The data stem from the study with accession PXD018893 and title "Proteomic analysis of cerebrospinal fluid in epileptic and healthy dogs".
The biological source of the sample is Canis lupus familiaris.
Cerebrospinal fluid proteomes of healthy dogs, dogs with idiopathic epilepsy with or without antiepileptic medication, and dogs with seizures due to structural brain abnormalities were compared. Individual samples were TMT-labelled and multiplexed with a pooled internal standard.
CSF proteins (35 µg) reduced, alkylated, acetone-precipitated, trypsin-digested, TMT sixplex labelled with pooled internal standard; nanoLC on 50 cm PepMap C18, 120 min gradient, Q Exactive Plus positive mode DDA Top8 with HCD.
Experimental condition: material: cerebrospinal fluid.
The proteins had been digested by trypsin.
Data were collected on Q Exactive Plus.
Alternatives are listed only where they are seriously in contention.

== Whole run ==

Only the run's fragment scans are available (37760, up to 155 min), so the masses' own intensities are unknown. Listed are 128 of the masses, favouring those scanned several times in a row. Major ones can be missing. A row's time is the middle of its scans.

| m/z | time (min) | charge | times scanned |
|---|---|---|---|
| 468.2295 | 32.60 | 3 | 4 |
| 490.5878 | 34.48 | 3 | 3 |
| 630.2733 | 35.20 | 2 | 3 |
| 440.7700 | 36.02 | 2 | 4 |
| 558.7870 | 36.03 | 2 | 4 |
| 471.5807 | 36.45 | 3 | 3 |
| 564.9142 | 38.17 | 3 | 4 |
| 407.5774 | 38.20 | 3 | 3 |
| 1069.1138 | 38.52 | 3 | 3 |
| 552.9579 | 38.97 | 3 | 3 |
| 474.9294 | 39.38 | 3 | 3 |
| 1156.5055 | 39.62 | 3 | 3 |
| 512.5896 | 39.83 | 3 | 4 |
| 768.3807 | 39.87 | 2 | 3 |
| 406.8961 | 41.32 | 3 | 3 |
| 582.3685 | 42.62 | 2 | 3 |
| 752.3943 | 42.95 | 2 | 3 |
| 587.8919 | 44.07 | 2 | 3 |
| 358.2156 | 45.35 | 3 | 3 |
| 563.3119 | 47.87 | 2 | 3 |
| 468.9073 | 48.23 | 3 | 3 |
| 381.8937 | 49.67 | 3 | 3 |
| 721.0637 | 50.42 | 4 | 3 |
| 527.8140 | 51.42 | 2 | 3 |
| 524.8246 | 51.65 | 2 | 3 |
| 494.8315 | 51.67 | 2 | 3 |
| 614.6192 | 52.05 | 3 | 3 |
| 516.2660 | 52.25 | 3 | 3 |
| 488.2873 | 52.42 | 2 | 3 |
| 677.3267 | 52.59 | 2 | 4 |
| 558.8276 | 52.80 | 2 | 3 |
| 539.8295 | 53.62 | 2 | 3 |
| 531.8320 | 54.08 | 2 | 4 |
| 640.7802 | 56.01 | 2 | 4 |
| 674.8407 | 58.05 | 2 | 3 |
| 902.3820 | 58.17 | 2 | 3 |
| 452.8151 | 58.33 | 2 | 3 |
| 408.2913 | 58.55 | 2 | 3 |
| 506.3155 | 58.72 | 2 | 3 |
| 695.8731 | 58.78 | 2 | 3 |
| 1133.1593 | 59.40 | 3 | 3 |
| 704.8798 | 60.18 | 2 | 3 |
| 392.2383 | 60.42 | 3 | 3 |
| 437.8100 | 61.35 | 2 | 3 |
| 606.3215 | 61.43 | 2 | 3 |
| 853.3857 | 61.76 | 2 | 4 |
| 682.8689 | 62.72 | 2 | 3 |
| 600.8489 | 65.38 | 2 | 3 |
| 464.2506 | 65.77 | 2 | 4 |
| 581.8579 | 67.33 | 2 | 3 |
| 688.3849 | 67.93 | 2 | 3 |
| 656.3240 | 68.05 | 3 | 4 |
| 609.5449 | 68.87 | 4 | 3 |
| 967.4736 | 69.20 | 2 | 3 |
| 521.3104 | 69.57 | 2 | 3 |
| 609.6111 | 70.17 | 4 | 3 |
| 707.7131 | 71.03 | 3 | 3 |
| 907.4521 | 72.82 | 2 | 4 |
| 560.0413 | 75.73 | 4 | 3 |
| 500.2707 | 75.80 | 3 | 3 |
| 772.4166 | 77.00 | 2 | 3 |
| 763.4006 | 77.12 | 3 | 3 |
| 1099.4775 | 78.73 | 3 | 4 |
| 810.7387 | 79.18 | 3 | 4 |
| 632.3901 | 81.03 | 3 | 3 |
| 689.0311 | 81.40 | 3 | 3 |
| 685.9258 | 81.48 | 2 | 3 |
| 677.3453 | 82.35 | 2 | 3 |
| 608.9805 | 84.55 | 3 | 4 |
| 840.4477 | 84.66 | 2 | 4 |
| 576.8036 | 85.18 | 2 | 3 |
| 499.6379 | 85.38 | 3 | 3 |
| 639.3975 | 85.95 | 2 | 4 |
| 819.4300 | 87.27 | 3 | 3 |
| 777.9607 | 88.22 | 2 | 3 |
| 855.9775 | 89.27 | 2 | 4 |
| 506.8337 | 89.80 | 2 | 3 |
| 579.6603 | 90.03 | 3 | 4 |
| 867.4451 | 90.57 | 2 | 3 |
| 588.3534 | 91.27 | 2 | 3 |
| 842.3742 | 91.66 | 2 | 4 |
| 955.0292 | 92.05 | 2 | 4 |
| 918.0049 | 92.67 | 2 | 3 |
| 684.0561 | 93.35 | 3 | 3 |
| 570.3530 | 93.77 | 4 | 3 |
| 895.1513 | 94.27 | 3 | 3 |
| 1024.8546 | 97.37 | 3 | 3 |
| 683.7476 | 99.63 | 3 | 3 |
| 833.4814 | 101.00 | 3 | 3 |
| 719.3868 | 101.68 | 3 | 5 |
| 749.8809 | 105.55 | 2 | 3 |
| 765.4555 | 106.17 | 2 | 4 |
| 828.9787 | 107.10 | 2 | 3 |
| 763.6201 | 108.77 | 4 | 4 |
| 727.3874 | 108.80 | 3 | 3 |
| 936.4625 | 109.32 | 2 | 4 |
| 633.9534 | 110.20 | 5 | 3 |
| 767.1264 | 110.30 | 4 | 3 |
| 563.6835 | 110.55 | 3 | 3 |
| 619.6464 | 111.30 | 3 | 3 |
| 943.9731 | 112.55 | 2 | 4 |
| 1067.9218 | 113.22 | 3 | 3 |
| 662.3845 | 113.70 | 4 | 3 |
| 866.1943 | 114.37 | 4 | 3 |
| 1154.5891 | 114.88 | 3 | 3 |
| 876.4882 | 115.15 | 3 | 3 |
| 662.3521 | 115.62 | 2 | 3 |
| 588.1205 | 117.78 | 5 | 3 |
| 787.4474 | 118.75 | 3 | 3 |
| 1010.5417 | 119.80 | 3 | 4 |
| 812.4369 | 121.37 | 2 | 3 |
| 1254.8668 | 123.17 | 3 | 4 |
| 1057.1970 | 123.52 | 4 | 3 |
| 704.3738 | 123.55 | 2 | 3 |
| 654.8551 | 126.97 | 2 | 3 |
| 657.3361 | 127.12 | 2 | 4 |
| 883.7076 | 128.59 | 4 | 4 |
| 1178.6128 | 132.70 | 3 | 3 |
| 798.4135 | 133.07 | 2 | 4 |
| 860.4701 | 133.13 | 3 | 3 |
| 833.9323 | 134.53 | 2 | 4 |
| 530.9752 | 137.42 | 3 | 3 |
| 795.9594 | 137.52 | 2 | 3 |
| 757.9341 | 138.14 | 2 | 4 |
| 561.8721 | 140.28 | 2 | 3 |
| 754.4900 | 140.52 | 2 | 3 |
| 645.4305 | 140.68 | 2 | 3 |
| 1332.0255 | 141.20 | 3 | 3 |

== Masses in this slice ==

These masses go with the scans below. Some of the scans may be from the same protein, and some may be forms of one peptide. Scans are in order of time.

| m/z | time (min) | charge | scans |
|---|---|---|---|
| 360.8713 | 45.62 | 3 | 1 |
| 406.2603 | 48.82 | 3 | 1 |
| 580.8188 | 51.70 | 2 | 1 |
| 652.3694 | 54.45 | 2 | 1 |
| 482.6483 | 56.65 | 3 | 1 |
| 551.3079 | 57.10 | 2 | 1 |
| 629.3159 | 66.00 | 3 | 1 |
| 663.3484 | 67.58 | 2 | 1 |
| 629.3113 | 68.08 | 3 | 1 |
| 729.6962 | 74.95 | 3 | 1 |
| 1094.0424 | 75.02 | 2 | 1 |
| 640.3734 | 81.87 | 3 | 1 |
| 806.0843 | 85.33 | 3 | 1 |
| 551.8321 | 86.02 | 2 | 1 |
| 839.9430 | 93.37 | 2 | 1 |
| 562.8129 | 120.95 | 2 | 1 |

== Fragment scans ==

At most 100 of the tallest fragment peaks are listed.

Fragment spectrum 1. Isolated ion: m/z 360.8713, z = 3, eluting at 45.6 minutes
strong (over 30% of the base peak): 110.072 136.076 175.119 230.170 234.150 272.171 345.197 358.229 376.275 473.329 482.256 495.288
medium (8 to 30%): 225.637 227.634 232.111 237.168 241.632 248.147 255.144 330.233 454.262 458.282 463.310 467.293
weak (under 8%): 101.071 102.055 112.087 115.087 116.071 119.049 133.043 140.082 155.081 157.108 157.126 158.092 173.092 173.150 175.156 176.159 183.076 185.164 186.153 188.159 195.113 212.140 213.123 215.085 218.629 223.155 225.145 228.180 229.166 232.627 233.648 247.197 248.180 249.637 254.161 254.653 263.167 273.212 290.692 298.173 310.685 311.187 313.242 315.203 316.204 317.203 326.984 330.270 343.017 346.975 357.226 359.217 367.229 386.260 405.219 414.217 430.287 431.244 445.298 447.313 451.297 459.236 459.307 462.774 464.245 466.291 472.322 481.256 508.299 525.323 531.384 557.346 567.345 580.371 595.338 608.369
Top candidate: [+229.1629]-DHIVDPR
Posterior probability: 80%
Other contenders: something else 20%
From: Neurofascin (NFASC, A0A8P0NQU2), if the peptide is right
Interpreted peaks: {"y2+": 272.17, "intact tag": 230.17, "imm(H)": 110.07, "b2+": 482.26, "y1+": 175.12, "b1+": 345.20, "a2+": 454.26, "y2-NH3+": 255.14, "b2++": 241.63, "y1-NH3+": 158.09, "y2-H2O+": 254.16, "imm(R-NH3)": 112.09, "b3+": 595.34, "b2-H2O+": 464.25, "b3++": 298.17, "y1-H2O+": 157.11, "b5++": 405.22, "b2-H2O++": 232.63, "a3+": 567.35, "a1+": 317.20}

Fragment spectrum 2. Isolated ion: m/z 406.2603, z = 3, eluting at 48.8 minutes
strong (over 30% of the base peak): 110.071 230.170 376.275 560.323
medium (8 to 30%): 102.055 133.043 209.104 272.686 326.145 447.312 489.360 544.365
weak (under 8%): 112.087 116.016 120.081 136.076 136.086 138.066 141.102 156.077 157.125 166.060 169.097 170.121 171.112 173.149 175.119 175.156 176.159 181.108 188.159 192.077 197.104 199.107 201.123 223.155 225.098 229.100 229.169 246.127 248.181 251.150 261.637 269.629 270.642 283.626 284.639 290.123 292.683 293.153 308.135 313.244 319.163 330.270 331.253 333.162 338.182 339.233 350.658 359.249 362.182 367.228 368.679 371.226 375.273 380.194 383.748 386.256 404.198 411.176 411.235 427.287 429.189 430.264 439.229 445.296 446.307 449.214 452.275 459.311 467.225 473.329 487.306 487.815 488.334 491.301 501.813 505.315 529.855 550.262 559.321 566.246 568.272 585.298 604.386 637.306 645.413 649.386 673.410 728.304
Top candidate: K[+229.1629]SDIPAK[+229.1629]
Posterior probability: 65%
Other contenders: something else 35%
From: Apolipoprotein C-I (APOC1, P56595), if the peptide is right
Interpreted peaks: {"y1+": 376.28, "b3+": 560.32, "intact tag": 230.17, "y2+": 447.31, "y3+": 544.37, "y3++": 272.69, "b2++": 223.16, "b4+": 673.41, "a1+": 330.27, "b2-H2O+": 427.29, "y1-NH3+": 359.25, "y6++": 430.26, "b2+": 445.30, "a4+": 645.41}

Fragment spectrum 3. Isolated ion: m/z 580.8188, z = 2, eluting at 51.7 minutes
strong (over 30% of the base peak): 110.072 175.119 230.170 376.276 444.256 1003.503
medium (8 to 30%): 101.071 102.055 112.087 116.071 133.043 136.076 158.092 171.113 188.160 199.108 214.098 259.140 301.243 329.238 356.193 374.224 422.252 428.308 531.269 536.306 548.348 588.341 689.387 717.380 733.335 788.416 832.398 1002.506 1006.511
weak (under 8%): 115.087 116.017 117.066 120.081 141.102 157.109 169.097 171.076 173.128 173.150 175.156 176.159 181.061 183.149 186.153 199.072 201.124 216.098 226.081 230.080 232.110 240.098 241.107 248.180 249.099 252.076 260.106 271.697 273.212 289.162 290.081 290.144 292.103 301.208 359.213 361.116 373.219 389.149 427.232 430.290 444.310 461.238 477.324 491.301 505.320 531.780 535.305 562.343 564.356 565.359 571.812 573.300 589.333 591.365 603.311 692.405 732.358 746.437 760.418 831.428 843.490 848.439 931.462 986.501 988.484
Top candidate: [+229.1629]-VVC[+57.0215]EAPTR
Posterior probability: 99%
Other contenders: nothing close
From: SLIT and NTRK like family member 1 (SLITRK1, A0A8C0M9R8)
Interpreted peaks: {"intact tag": 230.17, "y1+": 175.12, "y4+": 444.26, "b4+": 717.38, "b1+": 329.24, "b5+": 788.42, "y3-NH3+": 356.19, "a1+": 301.24, "imm(E)": 102.06, "y7+": 832.40, "b2+": 428.31, "b3+": 588.34, "imm(R-NH3)": 112.09, "y1-NH3+": 158.09, "a4+": 689.39, "imm(C(cam))": 133.04, "y6+": 733.34, "y2-NH3+": 259.14, "y3+": 373.22, "a5+": 760.42, "int C[+57.0215]EA": 361.12, "y5+": 573.30, "y4-NH3+": 427.23, "precursor-H2O++": 571.81, "y1-H2O+": 157.11, "int VC[+57.0215]E": 389.15}

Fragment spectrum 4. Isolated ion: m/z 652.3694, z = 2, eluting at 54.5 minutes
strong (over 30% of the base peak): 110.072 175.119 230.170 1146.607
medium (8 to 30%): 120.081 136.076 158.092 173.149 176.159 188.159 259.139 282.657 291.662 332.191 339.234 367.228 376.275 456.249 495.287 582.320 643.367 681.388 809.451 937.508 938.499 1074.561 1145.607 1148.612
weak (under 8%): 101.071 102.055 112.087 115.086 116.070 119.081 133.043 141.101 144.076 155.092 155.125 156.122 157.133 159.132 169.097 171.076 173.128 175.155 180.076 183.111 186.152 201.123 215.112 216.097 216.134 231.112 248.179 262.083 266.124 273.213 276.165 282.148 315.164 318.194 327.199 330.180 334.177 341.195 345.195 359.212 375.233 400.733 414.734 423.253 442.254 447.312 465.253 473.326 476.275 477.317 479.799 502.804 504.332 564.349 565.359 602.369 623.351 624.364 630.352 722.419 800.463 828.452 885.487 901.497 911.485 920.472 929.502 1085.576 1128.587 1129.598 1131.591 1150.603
Top candidate: [+229.1629]-HQSVFTVTR
Posterior probability: 99%
Other contenders: nothing close
From: Adiponectin B (C1QC, A0A3B0ITT8)
Interpreted peaks: {"intact tag": 230.17, "y1+": 175.12, "imm(H)": 110.07, "b1+": 367.23, "y8+": 937.51, "y2-NH3+": 259.14, "y1-NH3+": 158.09, "b3+": 582.32, "b6-H2O++": 456.25, "b2+": 495.29, "a1+": 339.23, "imm(F)": 120.08, "b4+": 681.39, "y7+": 809.45, "precursor-H2O++": 643.37, "b4-H2O++": 332.19, "b5+": 828.45, "b6-H2O+": 911.49, "b4++": 341.20, "imm(R-NH3)": 112.09, "y2+": 276.17, "int TV": 201.12, "y5+": 623.35, "b6+": 929.50, "y8-NH3+": 920.47, "imm(Q)": 101.07, "int TV-CO": 173.13, "int QS": 216.10, "b5++": 414.73, "b6++": 465.25, "y4+": 476.28, "y6+": 722.42, "y3+": 375.23, "int SVF": 334.18, "a5+": 800.46, "int TV-H2O": 183.11, "int QSV": 315.16}

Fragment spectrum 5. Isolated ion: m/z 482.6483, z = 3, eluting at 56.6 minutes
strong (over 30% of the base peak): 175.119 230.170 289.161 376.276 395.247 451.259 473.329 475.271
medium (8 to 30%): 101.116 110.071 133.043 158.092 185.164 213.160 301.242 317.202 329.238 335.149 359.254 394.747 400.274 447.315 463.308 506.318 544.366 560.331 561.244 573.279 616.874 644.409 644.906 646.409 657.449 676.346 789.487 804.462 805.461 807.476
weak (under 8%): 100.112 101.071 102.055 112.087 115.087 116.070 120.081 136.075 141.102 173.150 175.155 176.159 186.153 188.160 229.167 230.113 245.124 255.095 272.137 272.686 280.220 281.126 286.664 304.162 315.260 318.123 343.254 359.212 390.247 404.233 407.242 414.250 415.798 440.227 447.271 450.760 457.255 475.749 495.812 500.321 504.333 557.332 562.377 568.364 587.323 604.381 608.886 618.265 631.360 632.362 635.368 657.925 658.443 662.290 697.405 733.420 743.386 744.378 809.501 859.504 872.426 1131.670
Top candidate: [+229.1629]-K[+229.1629]SDIPAK[+229.1629]
Posterior probability: 95%
Other contenders: nothing close
From: Apolipoprotein C-I (APOC1, P56595)
Interpreted peaks: {"b3++": 395.25, "intact tag": 230.17, "y1+": 376.28, "y3+": 544.37, "y4+": 657.45, "b3+": 789.49, "y2+": 447.32, "y3++": 272.69, "y6+": 859.50}

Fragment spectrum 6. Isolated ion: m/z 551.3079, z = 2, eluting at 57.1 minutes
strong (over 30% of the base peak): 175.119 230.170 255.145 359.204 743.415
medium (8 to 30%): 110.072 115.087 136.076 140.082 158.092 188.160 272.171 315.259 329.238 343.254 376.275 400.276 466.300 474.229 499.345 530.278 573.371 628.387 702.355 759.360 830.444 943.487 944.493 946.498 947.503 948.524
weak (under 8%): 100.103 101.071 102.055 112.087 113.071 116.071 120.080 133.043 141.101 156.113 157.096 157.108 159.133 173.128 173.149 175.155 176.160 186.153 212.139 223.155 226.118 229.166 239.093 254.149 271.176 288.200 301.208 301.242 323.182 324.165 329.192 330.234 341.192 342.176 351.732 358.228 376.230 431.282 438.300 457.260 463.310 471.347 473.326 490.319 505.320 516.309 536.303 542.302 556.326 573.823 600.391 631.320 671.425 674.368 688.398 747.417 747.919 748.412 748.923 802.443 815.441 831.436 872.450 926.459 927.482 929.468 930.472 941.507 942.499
Top candidate: [+229.1629]-IGVEDSPR
Posterior probability: 99%
Other contenders: nothing close
From: Transferrin-like domain-containing protein (LOC477072, A0A8I3QAD7)
Interpreted peaks: {"intact tag": 230.17, "y3+": 359.20, "y1+": 175.12, "b5+": 743.42, "y2-NH3+": 255.15, "y1-NH3+": 158.09, "y7+": 759.36, "b1+": 343.25, "y2+": 272.17, "a1+": 315.26, "b6+": 830.44, "b4+": 628.39, "b3+": 499.35, "b2+": 400.28, "y4+": 474.23, "imm(R-NH3)": 112.09, "imm(E)": 102.06, "y3-NH3+": 342.18, "precursor-H2O++": 542.30, "a3+": 471.35, "y3-H2O+": 341.19, "y1-H2O+": 157.11, "a4+": 600.39}

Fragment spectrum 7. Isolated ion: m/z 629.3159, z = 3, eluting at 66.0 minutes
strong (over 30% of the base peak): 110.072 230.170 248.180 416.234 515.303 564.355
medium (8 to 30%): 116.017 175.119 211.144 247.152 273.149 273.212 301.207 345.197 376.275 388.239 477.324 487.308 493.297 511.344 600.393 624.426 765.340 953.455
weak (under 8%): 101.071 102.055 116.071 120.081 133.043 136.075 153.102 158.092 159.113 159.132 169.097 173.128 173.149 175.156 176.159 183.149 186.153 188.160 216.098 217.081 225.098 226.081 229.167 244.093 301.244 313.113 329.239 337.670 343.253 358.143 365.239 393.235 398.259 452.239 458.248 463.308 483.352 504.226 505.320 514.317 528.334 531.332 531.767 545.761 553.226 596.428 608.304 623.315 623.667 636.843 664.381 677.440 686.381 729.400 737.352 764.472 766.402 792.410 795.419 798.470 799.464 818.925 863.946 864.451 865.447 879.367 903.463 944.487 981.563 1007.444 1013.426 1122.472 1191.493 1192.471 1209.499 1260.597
Top candidate: [+229.1629]-VTTFC[+57.0215]DHMSNSK[+229.1629] picked at isotope +1
Posterior probability: 65%
Other contenders: something else 35%
From: Adiponectin B (C1QC, A0A3B0ITT8), if the peptide is right
Interpreted peaks: {"intact tag": 230.17, "imm(H)": 110.07, "y1+": 376.28, "b6+": 953.46, "imm(F)": 120.08, "y4+": 664.38, "b7++": 545.76, "b1+": 329.24, "y2+": 463.31, "y5+": 795.42, "b3+": 531.33, "a1+": 301.24, "imm(C(cam))": 133.04}

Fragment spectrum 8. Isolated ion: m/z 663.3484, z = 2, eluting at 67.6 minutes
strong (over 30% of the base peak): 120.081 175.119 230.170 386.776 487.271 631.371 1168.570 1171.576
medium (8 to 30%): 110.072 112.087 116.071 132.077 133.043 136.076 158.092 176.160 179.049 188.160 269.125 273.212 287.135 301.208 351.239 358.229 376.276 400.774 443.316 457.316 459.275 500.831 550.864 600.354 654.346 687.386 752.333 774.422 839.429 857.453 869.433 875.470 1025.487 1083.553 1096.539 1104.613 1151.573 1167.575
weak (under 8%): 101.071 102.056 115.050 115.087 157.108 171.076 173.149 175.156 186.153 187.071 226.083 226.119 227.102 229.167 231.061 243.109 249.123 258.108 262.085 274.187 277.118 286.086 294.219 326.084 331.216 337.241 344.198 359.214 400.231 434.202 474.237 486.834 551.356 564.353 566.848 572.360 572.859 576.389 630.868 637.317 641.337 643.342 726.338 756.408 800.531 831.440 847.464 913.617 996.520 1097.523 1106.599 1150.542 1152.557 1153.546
Top candidate: [+229.1629]-AGEISSTFER
Posterior probability: 99%
Other contenders: nothing close
From: Apolipoprotein C-I (APOC1, P56595)
Interpreted peaks: {"intact tag": 230.17, "y1+": 175.12, "imm(F)": 120.08, "b3+": 487.27, "y7+": 839.43, "precursor-H2O++": 654.35, "a1+": 273.21, "b4+": 600.35, "y1-NH3+": 158.09, "b5+": 687.39, "b7+": 875.47, "b9+": 1151.57, "b1+": 301.21, "imm(R-NH3)": 112.09, "y9+": 1025.49, "a3+": 459.28, "b7-H2O+": 857.45, "b6+": 774.42, "y2-NH3+": 287.14, "b2+": 358.23, "y6+": 726.34, "b6-H2O+": 756.41, "imm(E)": 102.06, "y1-H2O+": 157.11, "y3-NH3+": 434.20, "a4+": 572.36}

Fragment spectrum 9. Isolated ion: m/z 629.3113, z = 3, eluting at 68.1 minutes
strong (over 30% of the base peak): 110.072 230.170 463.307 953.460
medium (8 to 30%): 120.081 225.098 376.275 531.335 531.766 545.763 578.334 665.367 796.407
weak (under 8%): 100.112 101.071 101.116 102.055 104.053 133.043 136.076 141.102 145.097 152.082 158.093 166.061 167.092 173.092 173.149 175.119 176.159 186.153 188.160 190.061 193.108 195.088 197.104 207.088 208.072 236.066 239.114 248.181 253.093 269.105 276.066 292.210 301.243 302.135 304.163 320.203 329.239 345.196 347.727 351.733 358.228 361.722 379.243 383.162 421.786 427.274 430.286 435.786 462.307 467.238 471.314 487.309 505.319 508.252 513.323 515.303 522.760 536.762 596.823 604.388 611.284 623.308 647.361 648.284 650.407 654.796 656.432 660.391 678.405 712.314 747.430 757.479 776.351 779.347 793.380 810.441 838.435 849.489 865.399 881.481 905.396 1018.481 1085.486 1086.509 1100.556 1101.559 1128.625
Top candidate: [+229.1629]-VTTFC[+57.0215]DHMSN[+0.9840]SK[+229.1629]
Posterior probability: 99%
Other contenders: nothing close
From: Adiponectin B (C1QC, A0A3B0ITT8)
Interpreted peaks: {"imm(H)": 110.07, "y2+": 463.31, "intact tag": 230.17, "b6+": 953.46, "y4+": 665.37, "int DH-CO": 225.10, "imm(F)": 120.08, "b7++": 545.76, "y1+": 376.28, "y5+": 796.41, "y3+": 578.33, "b3+": 531.34, "b1+": 329.24, "b4+": 678.41, "imm(C(cam))": 133.04, "b5+": 838.44, "b2+": 430.29, "a1+": 301.24, "precursor-H2O+++": 623.31, "int DH": 253.09, "b10++": 712.31, "b3-H2O+": 513.32, "b8++": 611.28, "int HM": 269.11, "a5+": 810.44, "b9++": 654.80, "y6++": 467.24, "a4+": 650.41, "int C[+57.0215]D": 276.07, "imm(M)": 104.05, "y4-H2O+": 647.36, "y11++": 779.35, "b4-H2O+": 660.39, "b7-H2O++": 536.76}

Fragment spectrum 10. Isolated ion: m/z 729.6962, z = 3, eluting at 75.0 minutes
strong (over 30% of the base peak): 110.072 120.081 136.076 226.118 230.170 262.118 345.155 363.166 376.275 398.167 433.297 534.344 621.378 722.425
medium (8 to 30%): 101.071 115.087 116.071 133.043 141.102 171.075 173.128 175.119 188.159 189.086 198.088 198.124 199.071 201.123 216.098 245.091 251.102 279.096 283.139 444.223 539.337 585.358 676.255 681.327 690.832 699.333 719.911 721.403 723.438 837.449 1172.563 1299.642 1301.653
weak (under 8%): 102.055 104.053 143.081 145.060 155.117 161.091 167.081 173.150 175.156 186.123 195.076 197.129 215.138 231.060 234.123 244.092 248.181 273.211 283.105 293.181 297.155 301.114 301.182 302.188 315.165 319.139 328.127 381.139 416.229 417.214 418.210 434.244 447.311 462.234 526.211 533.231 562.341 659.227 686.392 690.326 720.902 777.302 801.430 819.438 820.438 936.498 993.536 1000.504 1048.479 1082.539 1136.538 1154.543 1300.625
Top candidate: FNTVITNPQGDYDTSTGK[+229.1629]
Posterior probability: 99%
Other contenders: nothing close
From: Adiponectin B (C1QC, A0A3B0ITT8)
Interpreted peaks: {"y2+": 433.30, "intact tag": 230.17, "imm(Y)": 136.08, "imm(F)": 120.08, "y3+": 534.34, "y1+": 376.28, "y4+": 621.38, "b3-H2O+": 345.16, "b2+": 262.12, "int PQ": 226.12, "b3+": 363.17, "int PQGD": 398.17, "y5+": 722.43, "y6+": 837.45, "int NT": 216.10, "b4-H2O+": 444.22, "imm(Q)": 101.07, "int PQGDYD": 676.26, "y11++": 699.33, "y9+": 1172.56, "int TV": 201.12, "int NT-H2O": 198.09, "int PQG": 283.14, "int TV-CO": 173.13, "int PQ-CO": 198.12, "int TS": 189.09, "y11-NH3++": 690.83, "b2-NH3+": 245.09, "int DY": 279.10, "int DY-CO": 251.10, "int TS-H2O": 171.08, "int NTV": 315.17, "int QGD": 301.11, "b4+": 462.23, "y9-H2O+": 1154.54, "int TS-CO": 161.09, "y6-H2O+ iso1": 820.44, "y6-H2O+": 819.44, "y10+": 1300.63, "y4-H2O++": 302.19, "int IT-H2O": 197.13, "a2+": 234.12, "int NTV-H2O": 297.16, "int IT": 215.14}

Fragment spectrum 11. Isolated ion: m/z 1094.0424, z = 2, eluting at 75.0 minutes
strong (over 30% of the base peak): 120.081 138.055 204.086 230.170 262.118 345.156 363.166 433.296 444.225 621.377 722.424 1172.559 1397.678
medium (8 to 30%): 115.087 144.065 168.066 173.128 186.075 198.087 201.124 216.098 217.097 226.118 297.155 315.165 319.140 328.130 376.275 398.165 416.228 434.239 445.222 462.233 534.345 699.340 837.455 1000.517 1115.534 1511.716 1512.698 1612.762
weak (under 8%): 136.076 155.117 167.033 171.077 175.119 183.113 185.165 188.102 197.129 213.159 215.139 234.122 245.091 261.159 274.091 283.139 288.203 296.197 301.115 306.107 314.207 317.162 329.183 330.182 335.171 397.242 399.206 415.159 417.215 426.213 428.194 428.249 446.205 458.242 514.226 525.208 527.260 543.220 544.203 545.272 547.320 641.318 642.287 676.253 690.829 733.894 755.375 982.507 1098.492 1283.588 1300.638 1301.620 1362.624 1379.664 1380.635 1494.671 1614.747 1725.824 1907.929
The same neutral mass as scan 10, in a different charge state and at about the same time. Recurring here: scan 10's y1+, y2+, y3+, y4+, y5+, y6+, y9+ and y11++.
Top candidate: FNTVITNPQGDYDTSTGK[+229.1629]
Posterior probability: 99%
Other contenders: nothing close
From: Adiponectin B (C1QC, A0A3B0ITT8)
Interpreted peaks: {"y11+": 1397.68, "b3-H2O+": 345.16, "b3+": 363.17, "b2+": 262.12, "y5+": 722.42, "b4-H2O+": 444.23, "imm(F)": 120.08, "intact tag": 230.17, "y9+": 1172.56, "y4+": 621.38, "y2+": 433.30, "y7+": 1000.52, "y3+": 534.35, "y13+": 1612.76, "int NT": 216.10, "y11++": 699.34, "y6+": 837.46, "int NT-H2O": 198.09, "y12+": 1511.72, "y1+": 376.28, "int PQ": 226.12, "int PQGD": 398.17, "b4+": 462.23, "int TV": 201.12, "int TV-CO": 173.13, "int NTV-H2O": 297.16, "y8+": 1115.53, "int NTV": 315.17, "a4+": 434.24, "int PQGDYD": 676.25, "b2-NH3+": 245.09, "a3+": 335.17, "y11-H2O+": 1379.66, "int TVI": 314.21, "y10-NH3+": 1283.59, "imm(Y)": 136.08, "int ITN": 329.18, "y11-NH3+": 1380.64, "int IT": 215.14, "int NTVI": 428.25, "int VI-CO": 185.17, "y11-NH3++": 690.83, "int PQG": 283.14, "int IT-H2O": 197.13, "int QGD": 301.12, "int VI": 213.16, "a2+": 234.12, "int NT-CO": 188.10, "y7-H2O+": 982.51, "int TV-H2O": 183.11, "int TVI-H2O": 296.20}

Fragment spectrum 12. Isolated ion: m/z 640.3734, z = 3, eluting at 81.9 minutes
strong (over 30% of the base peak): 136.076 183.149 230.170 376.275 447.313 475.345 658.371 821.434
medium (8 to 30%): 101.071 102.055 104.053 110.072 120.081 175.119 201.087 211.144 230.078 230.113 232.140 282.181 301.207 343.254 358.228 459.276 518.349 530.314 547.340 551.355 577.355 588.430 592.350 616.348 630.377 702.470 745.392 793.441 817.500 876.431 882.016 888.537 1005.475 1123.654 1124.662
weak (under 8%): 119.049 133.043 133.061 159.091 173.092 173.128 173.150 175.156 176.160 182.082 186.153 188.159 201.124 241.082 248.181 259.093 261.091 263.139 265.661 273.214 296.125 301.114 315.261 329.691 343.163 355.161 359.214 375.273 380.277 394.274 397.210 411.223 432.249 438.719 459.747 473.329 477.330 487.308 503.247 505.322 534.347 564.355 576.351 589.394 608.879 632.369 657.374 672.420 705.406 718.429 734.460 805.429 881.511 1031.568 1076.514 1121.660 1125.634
Top candidate: [+229.1629]-QTAQYPLAN[+0.9840]NLVK[+229.1629]
Posterior probability: 95%
Other contenders: nothing close
From: Adiponectin B (C1QC, A0A3B0ITT8)
Interpreted peaks: {"imm(Y)": 136.08, "y1+": 376.28, "intact tag": 230.17, "b4+": 658.37, "b5+": 821.43, "y2+": 475.35, "b3+": 530.31, "y5+": 817.50, "y3+": 588.43, "y6+": 888.54, "y4+": 702.47, "a5+": 793.44, "a4+": 630.38, "b2+": 459.28, "b1+": 358.23, "imm(Q)": 101.07, "int PLA": 282.18, "int AN[+0.9840]N": 301.11, "int PLAN[+0.9840]": 397.21, "b7+": 1031.57, "int N[+0.9840]NL": 343.16}

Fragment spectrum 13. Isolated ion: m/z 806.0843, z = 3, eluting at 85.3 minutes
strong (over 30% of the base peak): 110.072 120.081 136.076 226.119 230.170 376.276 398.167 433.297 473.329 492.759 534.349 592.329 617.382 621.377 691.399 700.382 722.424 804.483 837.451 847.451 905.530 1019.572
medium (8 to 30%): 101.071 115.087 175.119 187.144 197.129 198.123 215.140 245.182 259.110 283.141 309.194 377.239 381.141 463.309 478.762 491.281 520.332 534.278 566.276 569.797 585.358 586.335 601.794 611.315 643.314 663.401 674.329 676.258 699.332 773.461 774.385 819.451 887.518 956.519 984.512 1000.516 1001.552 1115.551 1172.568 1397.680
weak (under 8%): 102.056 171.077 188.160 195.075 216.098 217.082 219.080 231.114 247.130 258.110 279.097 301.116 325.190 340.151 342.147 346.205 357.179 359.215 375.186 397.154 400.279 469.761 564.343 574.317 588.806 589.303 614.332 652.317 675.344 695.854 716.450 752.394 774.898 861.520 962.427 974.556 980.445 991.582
Compared with scan 11, the neutral mass is about 229.16 Da heavier. Recurring here: that scan's y3+, y4+, y5+, y6+, y7+, y8+, y9+ and y11+. Shifted by that mass: scan 11's b2+ to 491.28, b3+ to 592.33, b4+ to 691.40.
Top candidate: [+229.1629]-FNTVITNPQGDYDTSTGK[+229.1629]
Posterior probability: 99%
Other contenders: nothing close
From: Adiponectin B (C1QC, A0A3B0ITT8)
Interpreted peaks: {"intact tag": 230.17, "b4+": 691.40, "y2+": 433.30, "b3+": 592.33, "b5+": 804.48, "imm(Y)": 136.08, "y4+": 621.38, "y5+": 722.42, "b7+": 1019.57, "y1+": 376.28, "imm(F)": 120.08, "y3+": 534.35, "int PQGD": 398.17, "y6+": 837.45, "b6+": 905.53, "y9+": 1172.57, "b6-H2O+": 887.52, "y7+": 1000.52, "a4+": 663.40, "int PQG": 283.14, "imm(Q)": 101.07, "b2+": 491.28, "int PQGDYD": 676.26, "y11+": 1397.68, "y8+": 1115.55, "b1+": 377.24, "b3-H2O+": 574.32, "a7+": 991.58, "int QGD": 301.12}

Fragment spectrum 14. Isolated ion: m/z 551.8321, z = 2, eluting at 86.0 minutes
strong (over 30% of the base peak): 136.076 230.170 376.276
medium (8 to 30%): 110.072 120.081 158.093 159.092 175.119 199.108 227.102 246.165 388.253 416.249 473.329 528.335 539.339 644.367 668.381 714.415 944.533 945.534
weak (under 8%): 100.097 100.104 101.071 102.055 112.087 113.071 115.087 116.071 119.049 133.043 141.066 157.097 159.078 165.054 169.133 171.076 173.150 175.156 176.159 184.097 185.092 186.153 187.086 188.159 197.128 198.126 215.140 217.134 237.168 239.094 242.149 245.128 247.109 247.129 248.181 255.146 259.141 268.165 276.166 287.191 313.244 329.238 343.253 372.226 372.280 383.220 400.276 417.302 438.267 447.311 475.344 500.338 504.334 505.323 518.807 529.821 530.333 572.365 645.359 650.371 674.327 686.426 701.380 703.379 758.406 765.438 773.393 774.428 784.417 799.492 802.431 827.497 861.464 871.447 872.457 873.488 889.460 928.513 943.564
Top candidate: [+229.1629]-GLQWLTR
Posterior probability: 98%
Other contenders: nothing close
From: Ig-like domain-containing protein (A0A8C0P5B6)
Interpreted peaks: {"intact tag": 230.17, "y1+": 175.12, "b3+": 528.34, "imm(W)": 159.09, "b4+": 714.42, "y1-NH3+": 158.09, "b2+": 400.28, "y2-NH3+": 259.14, "imm(R-NH3)": 112.09, "b5+": 827.50, "b1+": 287.19, "imm(Q)": 101.07, "a2+": 372.28, "y2+": 276.17, "a3+": 500.34, "y3-NH3+": 372.23}

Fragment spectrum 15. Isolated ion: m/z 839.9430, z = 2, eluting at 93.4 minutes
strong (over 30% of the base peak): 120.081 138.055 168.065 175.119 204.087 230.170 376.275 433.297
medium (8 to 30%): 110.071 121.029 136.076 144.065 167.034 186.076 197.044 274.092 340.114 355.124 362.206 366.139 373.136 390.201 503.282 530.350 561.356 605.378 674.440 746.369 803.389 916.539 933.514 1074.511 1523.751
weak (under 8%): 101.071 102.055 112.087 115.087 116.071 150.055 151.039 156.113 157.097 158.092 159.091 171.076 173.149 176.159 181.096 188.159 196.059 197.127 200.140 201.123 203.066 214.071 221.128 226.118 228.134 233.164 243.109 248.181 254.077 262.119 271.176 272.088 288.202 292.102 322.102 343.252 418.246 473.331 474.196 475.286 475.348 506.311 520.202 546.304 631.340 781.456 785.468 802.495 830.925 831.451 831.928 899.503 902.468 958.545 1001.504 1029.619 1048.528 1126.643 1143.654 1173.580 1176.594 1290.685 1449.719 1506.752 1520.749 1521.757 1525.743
Top candidate: [+229.1629]-C[+57.0215]LQDGVGDVAFLR
Posterior probability: 99%
Other contenders: nothing close
From: Transferrin-like domain-containing protein (LOC477072, A0A8I3QAD7)
Interpreted peaks: {"intact tag": 230.17, "imm(F)": 120.08, "y1+": 175.12, "y5+": 605.38, "y9+": 933.51, "b1+": 390.20, "b4+": 746.37, "b8+": 1074.51, "b5+": 803.39, "b2+": 503.28, "a1+": 362.21, "b3+": 631.34, "y2-NH3+": 271.18, "y1-NH3+": 158.09, "y11+": 1176.59, "imm(Q)": 101.07, "b6+": 902.47, "precursor-H2O++": 830.93, "y3-NH3+": 418.25, "a2+": 475.29, "y4+": 506.31, "imm(R-NH3)": 112.09, "b9+": 1173.58, "y10+": 1048.53, "y2+": 288.20}

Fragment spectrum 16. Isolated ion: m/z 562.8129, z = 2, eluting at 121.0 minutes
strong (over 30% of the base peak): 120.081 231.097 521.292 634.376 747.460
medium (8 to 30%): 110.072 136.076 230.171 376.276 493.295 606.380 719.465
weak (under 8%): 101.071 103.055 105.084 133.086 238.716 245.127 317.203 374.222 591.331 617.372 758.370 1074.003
Top candidate: [+229.1629]-SGFLLFPD
Posterior probability: 99%
Other contenders: nothing close
From: Adiponectin B (C1QC, A0A3B0ITT8)
Interpreted peaks: {"y2+": 231.10, "imm(F)": 120.08, "b4+": 634.38, "b3+": 521.29, "b5+": 747.46, "intact tag": 230.17, "a3+": 493.30, "a4+": 606.38, "a5+": 719.47, "b2+": 374.22, "b1+": 317.20, "int FP": 245.13}

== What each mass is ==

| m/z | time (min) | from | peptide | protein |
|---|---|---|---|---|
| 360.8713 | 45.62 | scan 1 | [+229.1629]-DHIVDPR (uncertain) | NFASC, if the peptide is right |
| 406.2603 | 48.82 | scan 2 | K[+229.1629]SDIPAK[+229.1629] (uncertain) | APOC1, if the peptide is right |
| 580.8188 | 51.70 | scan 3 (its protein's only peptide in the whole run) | [+229.1629]-VVC[+57.0215]EAPTR | SLITRK1 (rests on one peptide) |
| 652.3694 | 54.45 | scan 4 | [+229.1629]-HQSVFTVTR | C1QC |
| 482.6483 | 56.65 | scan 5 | [+229.1629]-K[+229.1629]SDIPAK[+229.1629] | APOC1 |
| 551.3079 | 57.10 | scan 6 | [+229.1629]-IGVEDSPR | Transferrin-like domain-containing protein (A0A8I3QAD7) |
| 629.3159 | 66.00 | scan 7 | [+229.1629]-VTTFC[+57.0215]DHMSNSK[+229.1629] picked at isotope +1 (uncertain) | C1QC, if the peptide is right |
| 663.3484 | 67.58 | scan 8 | [+229.1629]-AGEISSTFER | APOC1 |
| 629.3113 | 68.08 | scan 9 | [+229.1629]-VTTFC[+57.0215]DHMSN[+0.9840]SK[+229.1629] | C1QC |
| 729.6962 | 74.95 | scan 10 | FNTVITNPQGDYDTSTGK[+229.1629] | C1QC |
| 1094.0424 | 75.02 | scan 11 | FNTVITNPQGDYDTSTGK[+229.1629] | C1QC |
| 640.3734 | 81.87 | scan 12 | [+229.1629]-QTAQYPLAN[+0.9840]NLVK[+229.1629] | C1QC |
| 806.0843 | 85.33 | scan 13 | [+229.1629]-FNTVITNPQGDYDTSTGK[+229.1629] | C1QC |
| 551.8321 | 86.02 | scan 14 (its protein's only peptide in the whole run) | [+229.1629]-GLQWLTR | Ig-like domain-containing protein (A0A8C0P5B6) (rests on one peptide) |
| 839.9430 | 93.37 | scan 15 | [+229.1629]-C[+57.0215]LQDGVGDVAFLR | Transferrin-like domain-containing protein (A0A8I3QAD7) |
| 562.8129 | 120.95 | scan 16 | [+229.1629]-SGFLLFPD | C1QC |

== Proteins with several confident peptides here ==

- Scans 4, 9, 10, 11, 12, 13 and 16: 5 peptides of Adiponectin B (C1QC, A0A3B0ITT8). These scans cover residues 118-157, 189-200 and 238-245 of its 245 residues. Scan 7 may belong here too.
- Scans 5 and 8: 2 peptides of Apolipoprotein C-I (APOC1, P56595). These scans cover residues 27-36 and 61-67 of its 88 residues. Scan 2 may belong here too.
- Scans 6 and 15: 2 peptides of Transferrin-like domain-containing protein (LOC477072, A0A8I3QAD7). These scans cover residues 217-229 and 351-358 of its 700 residues.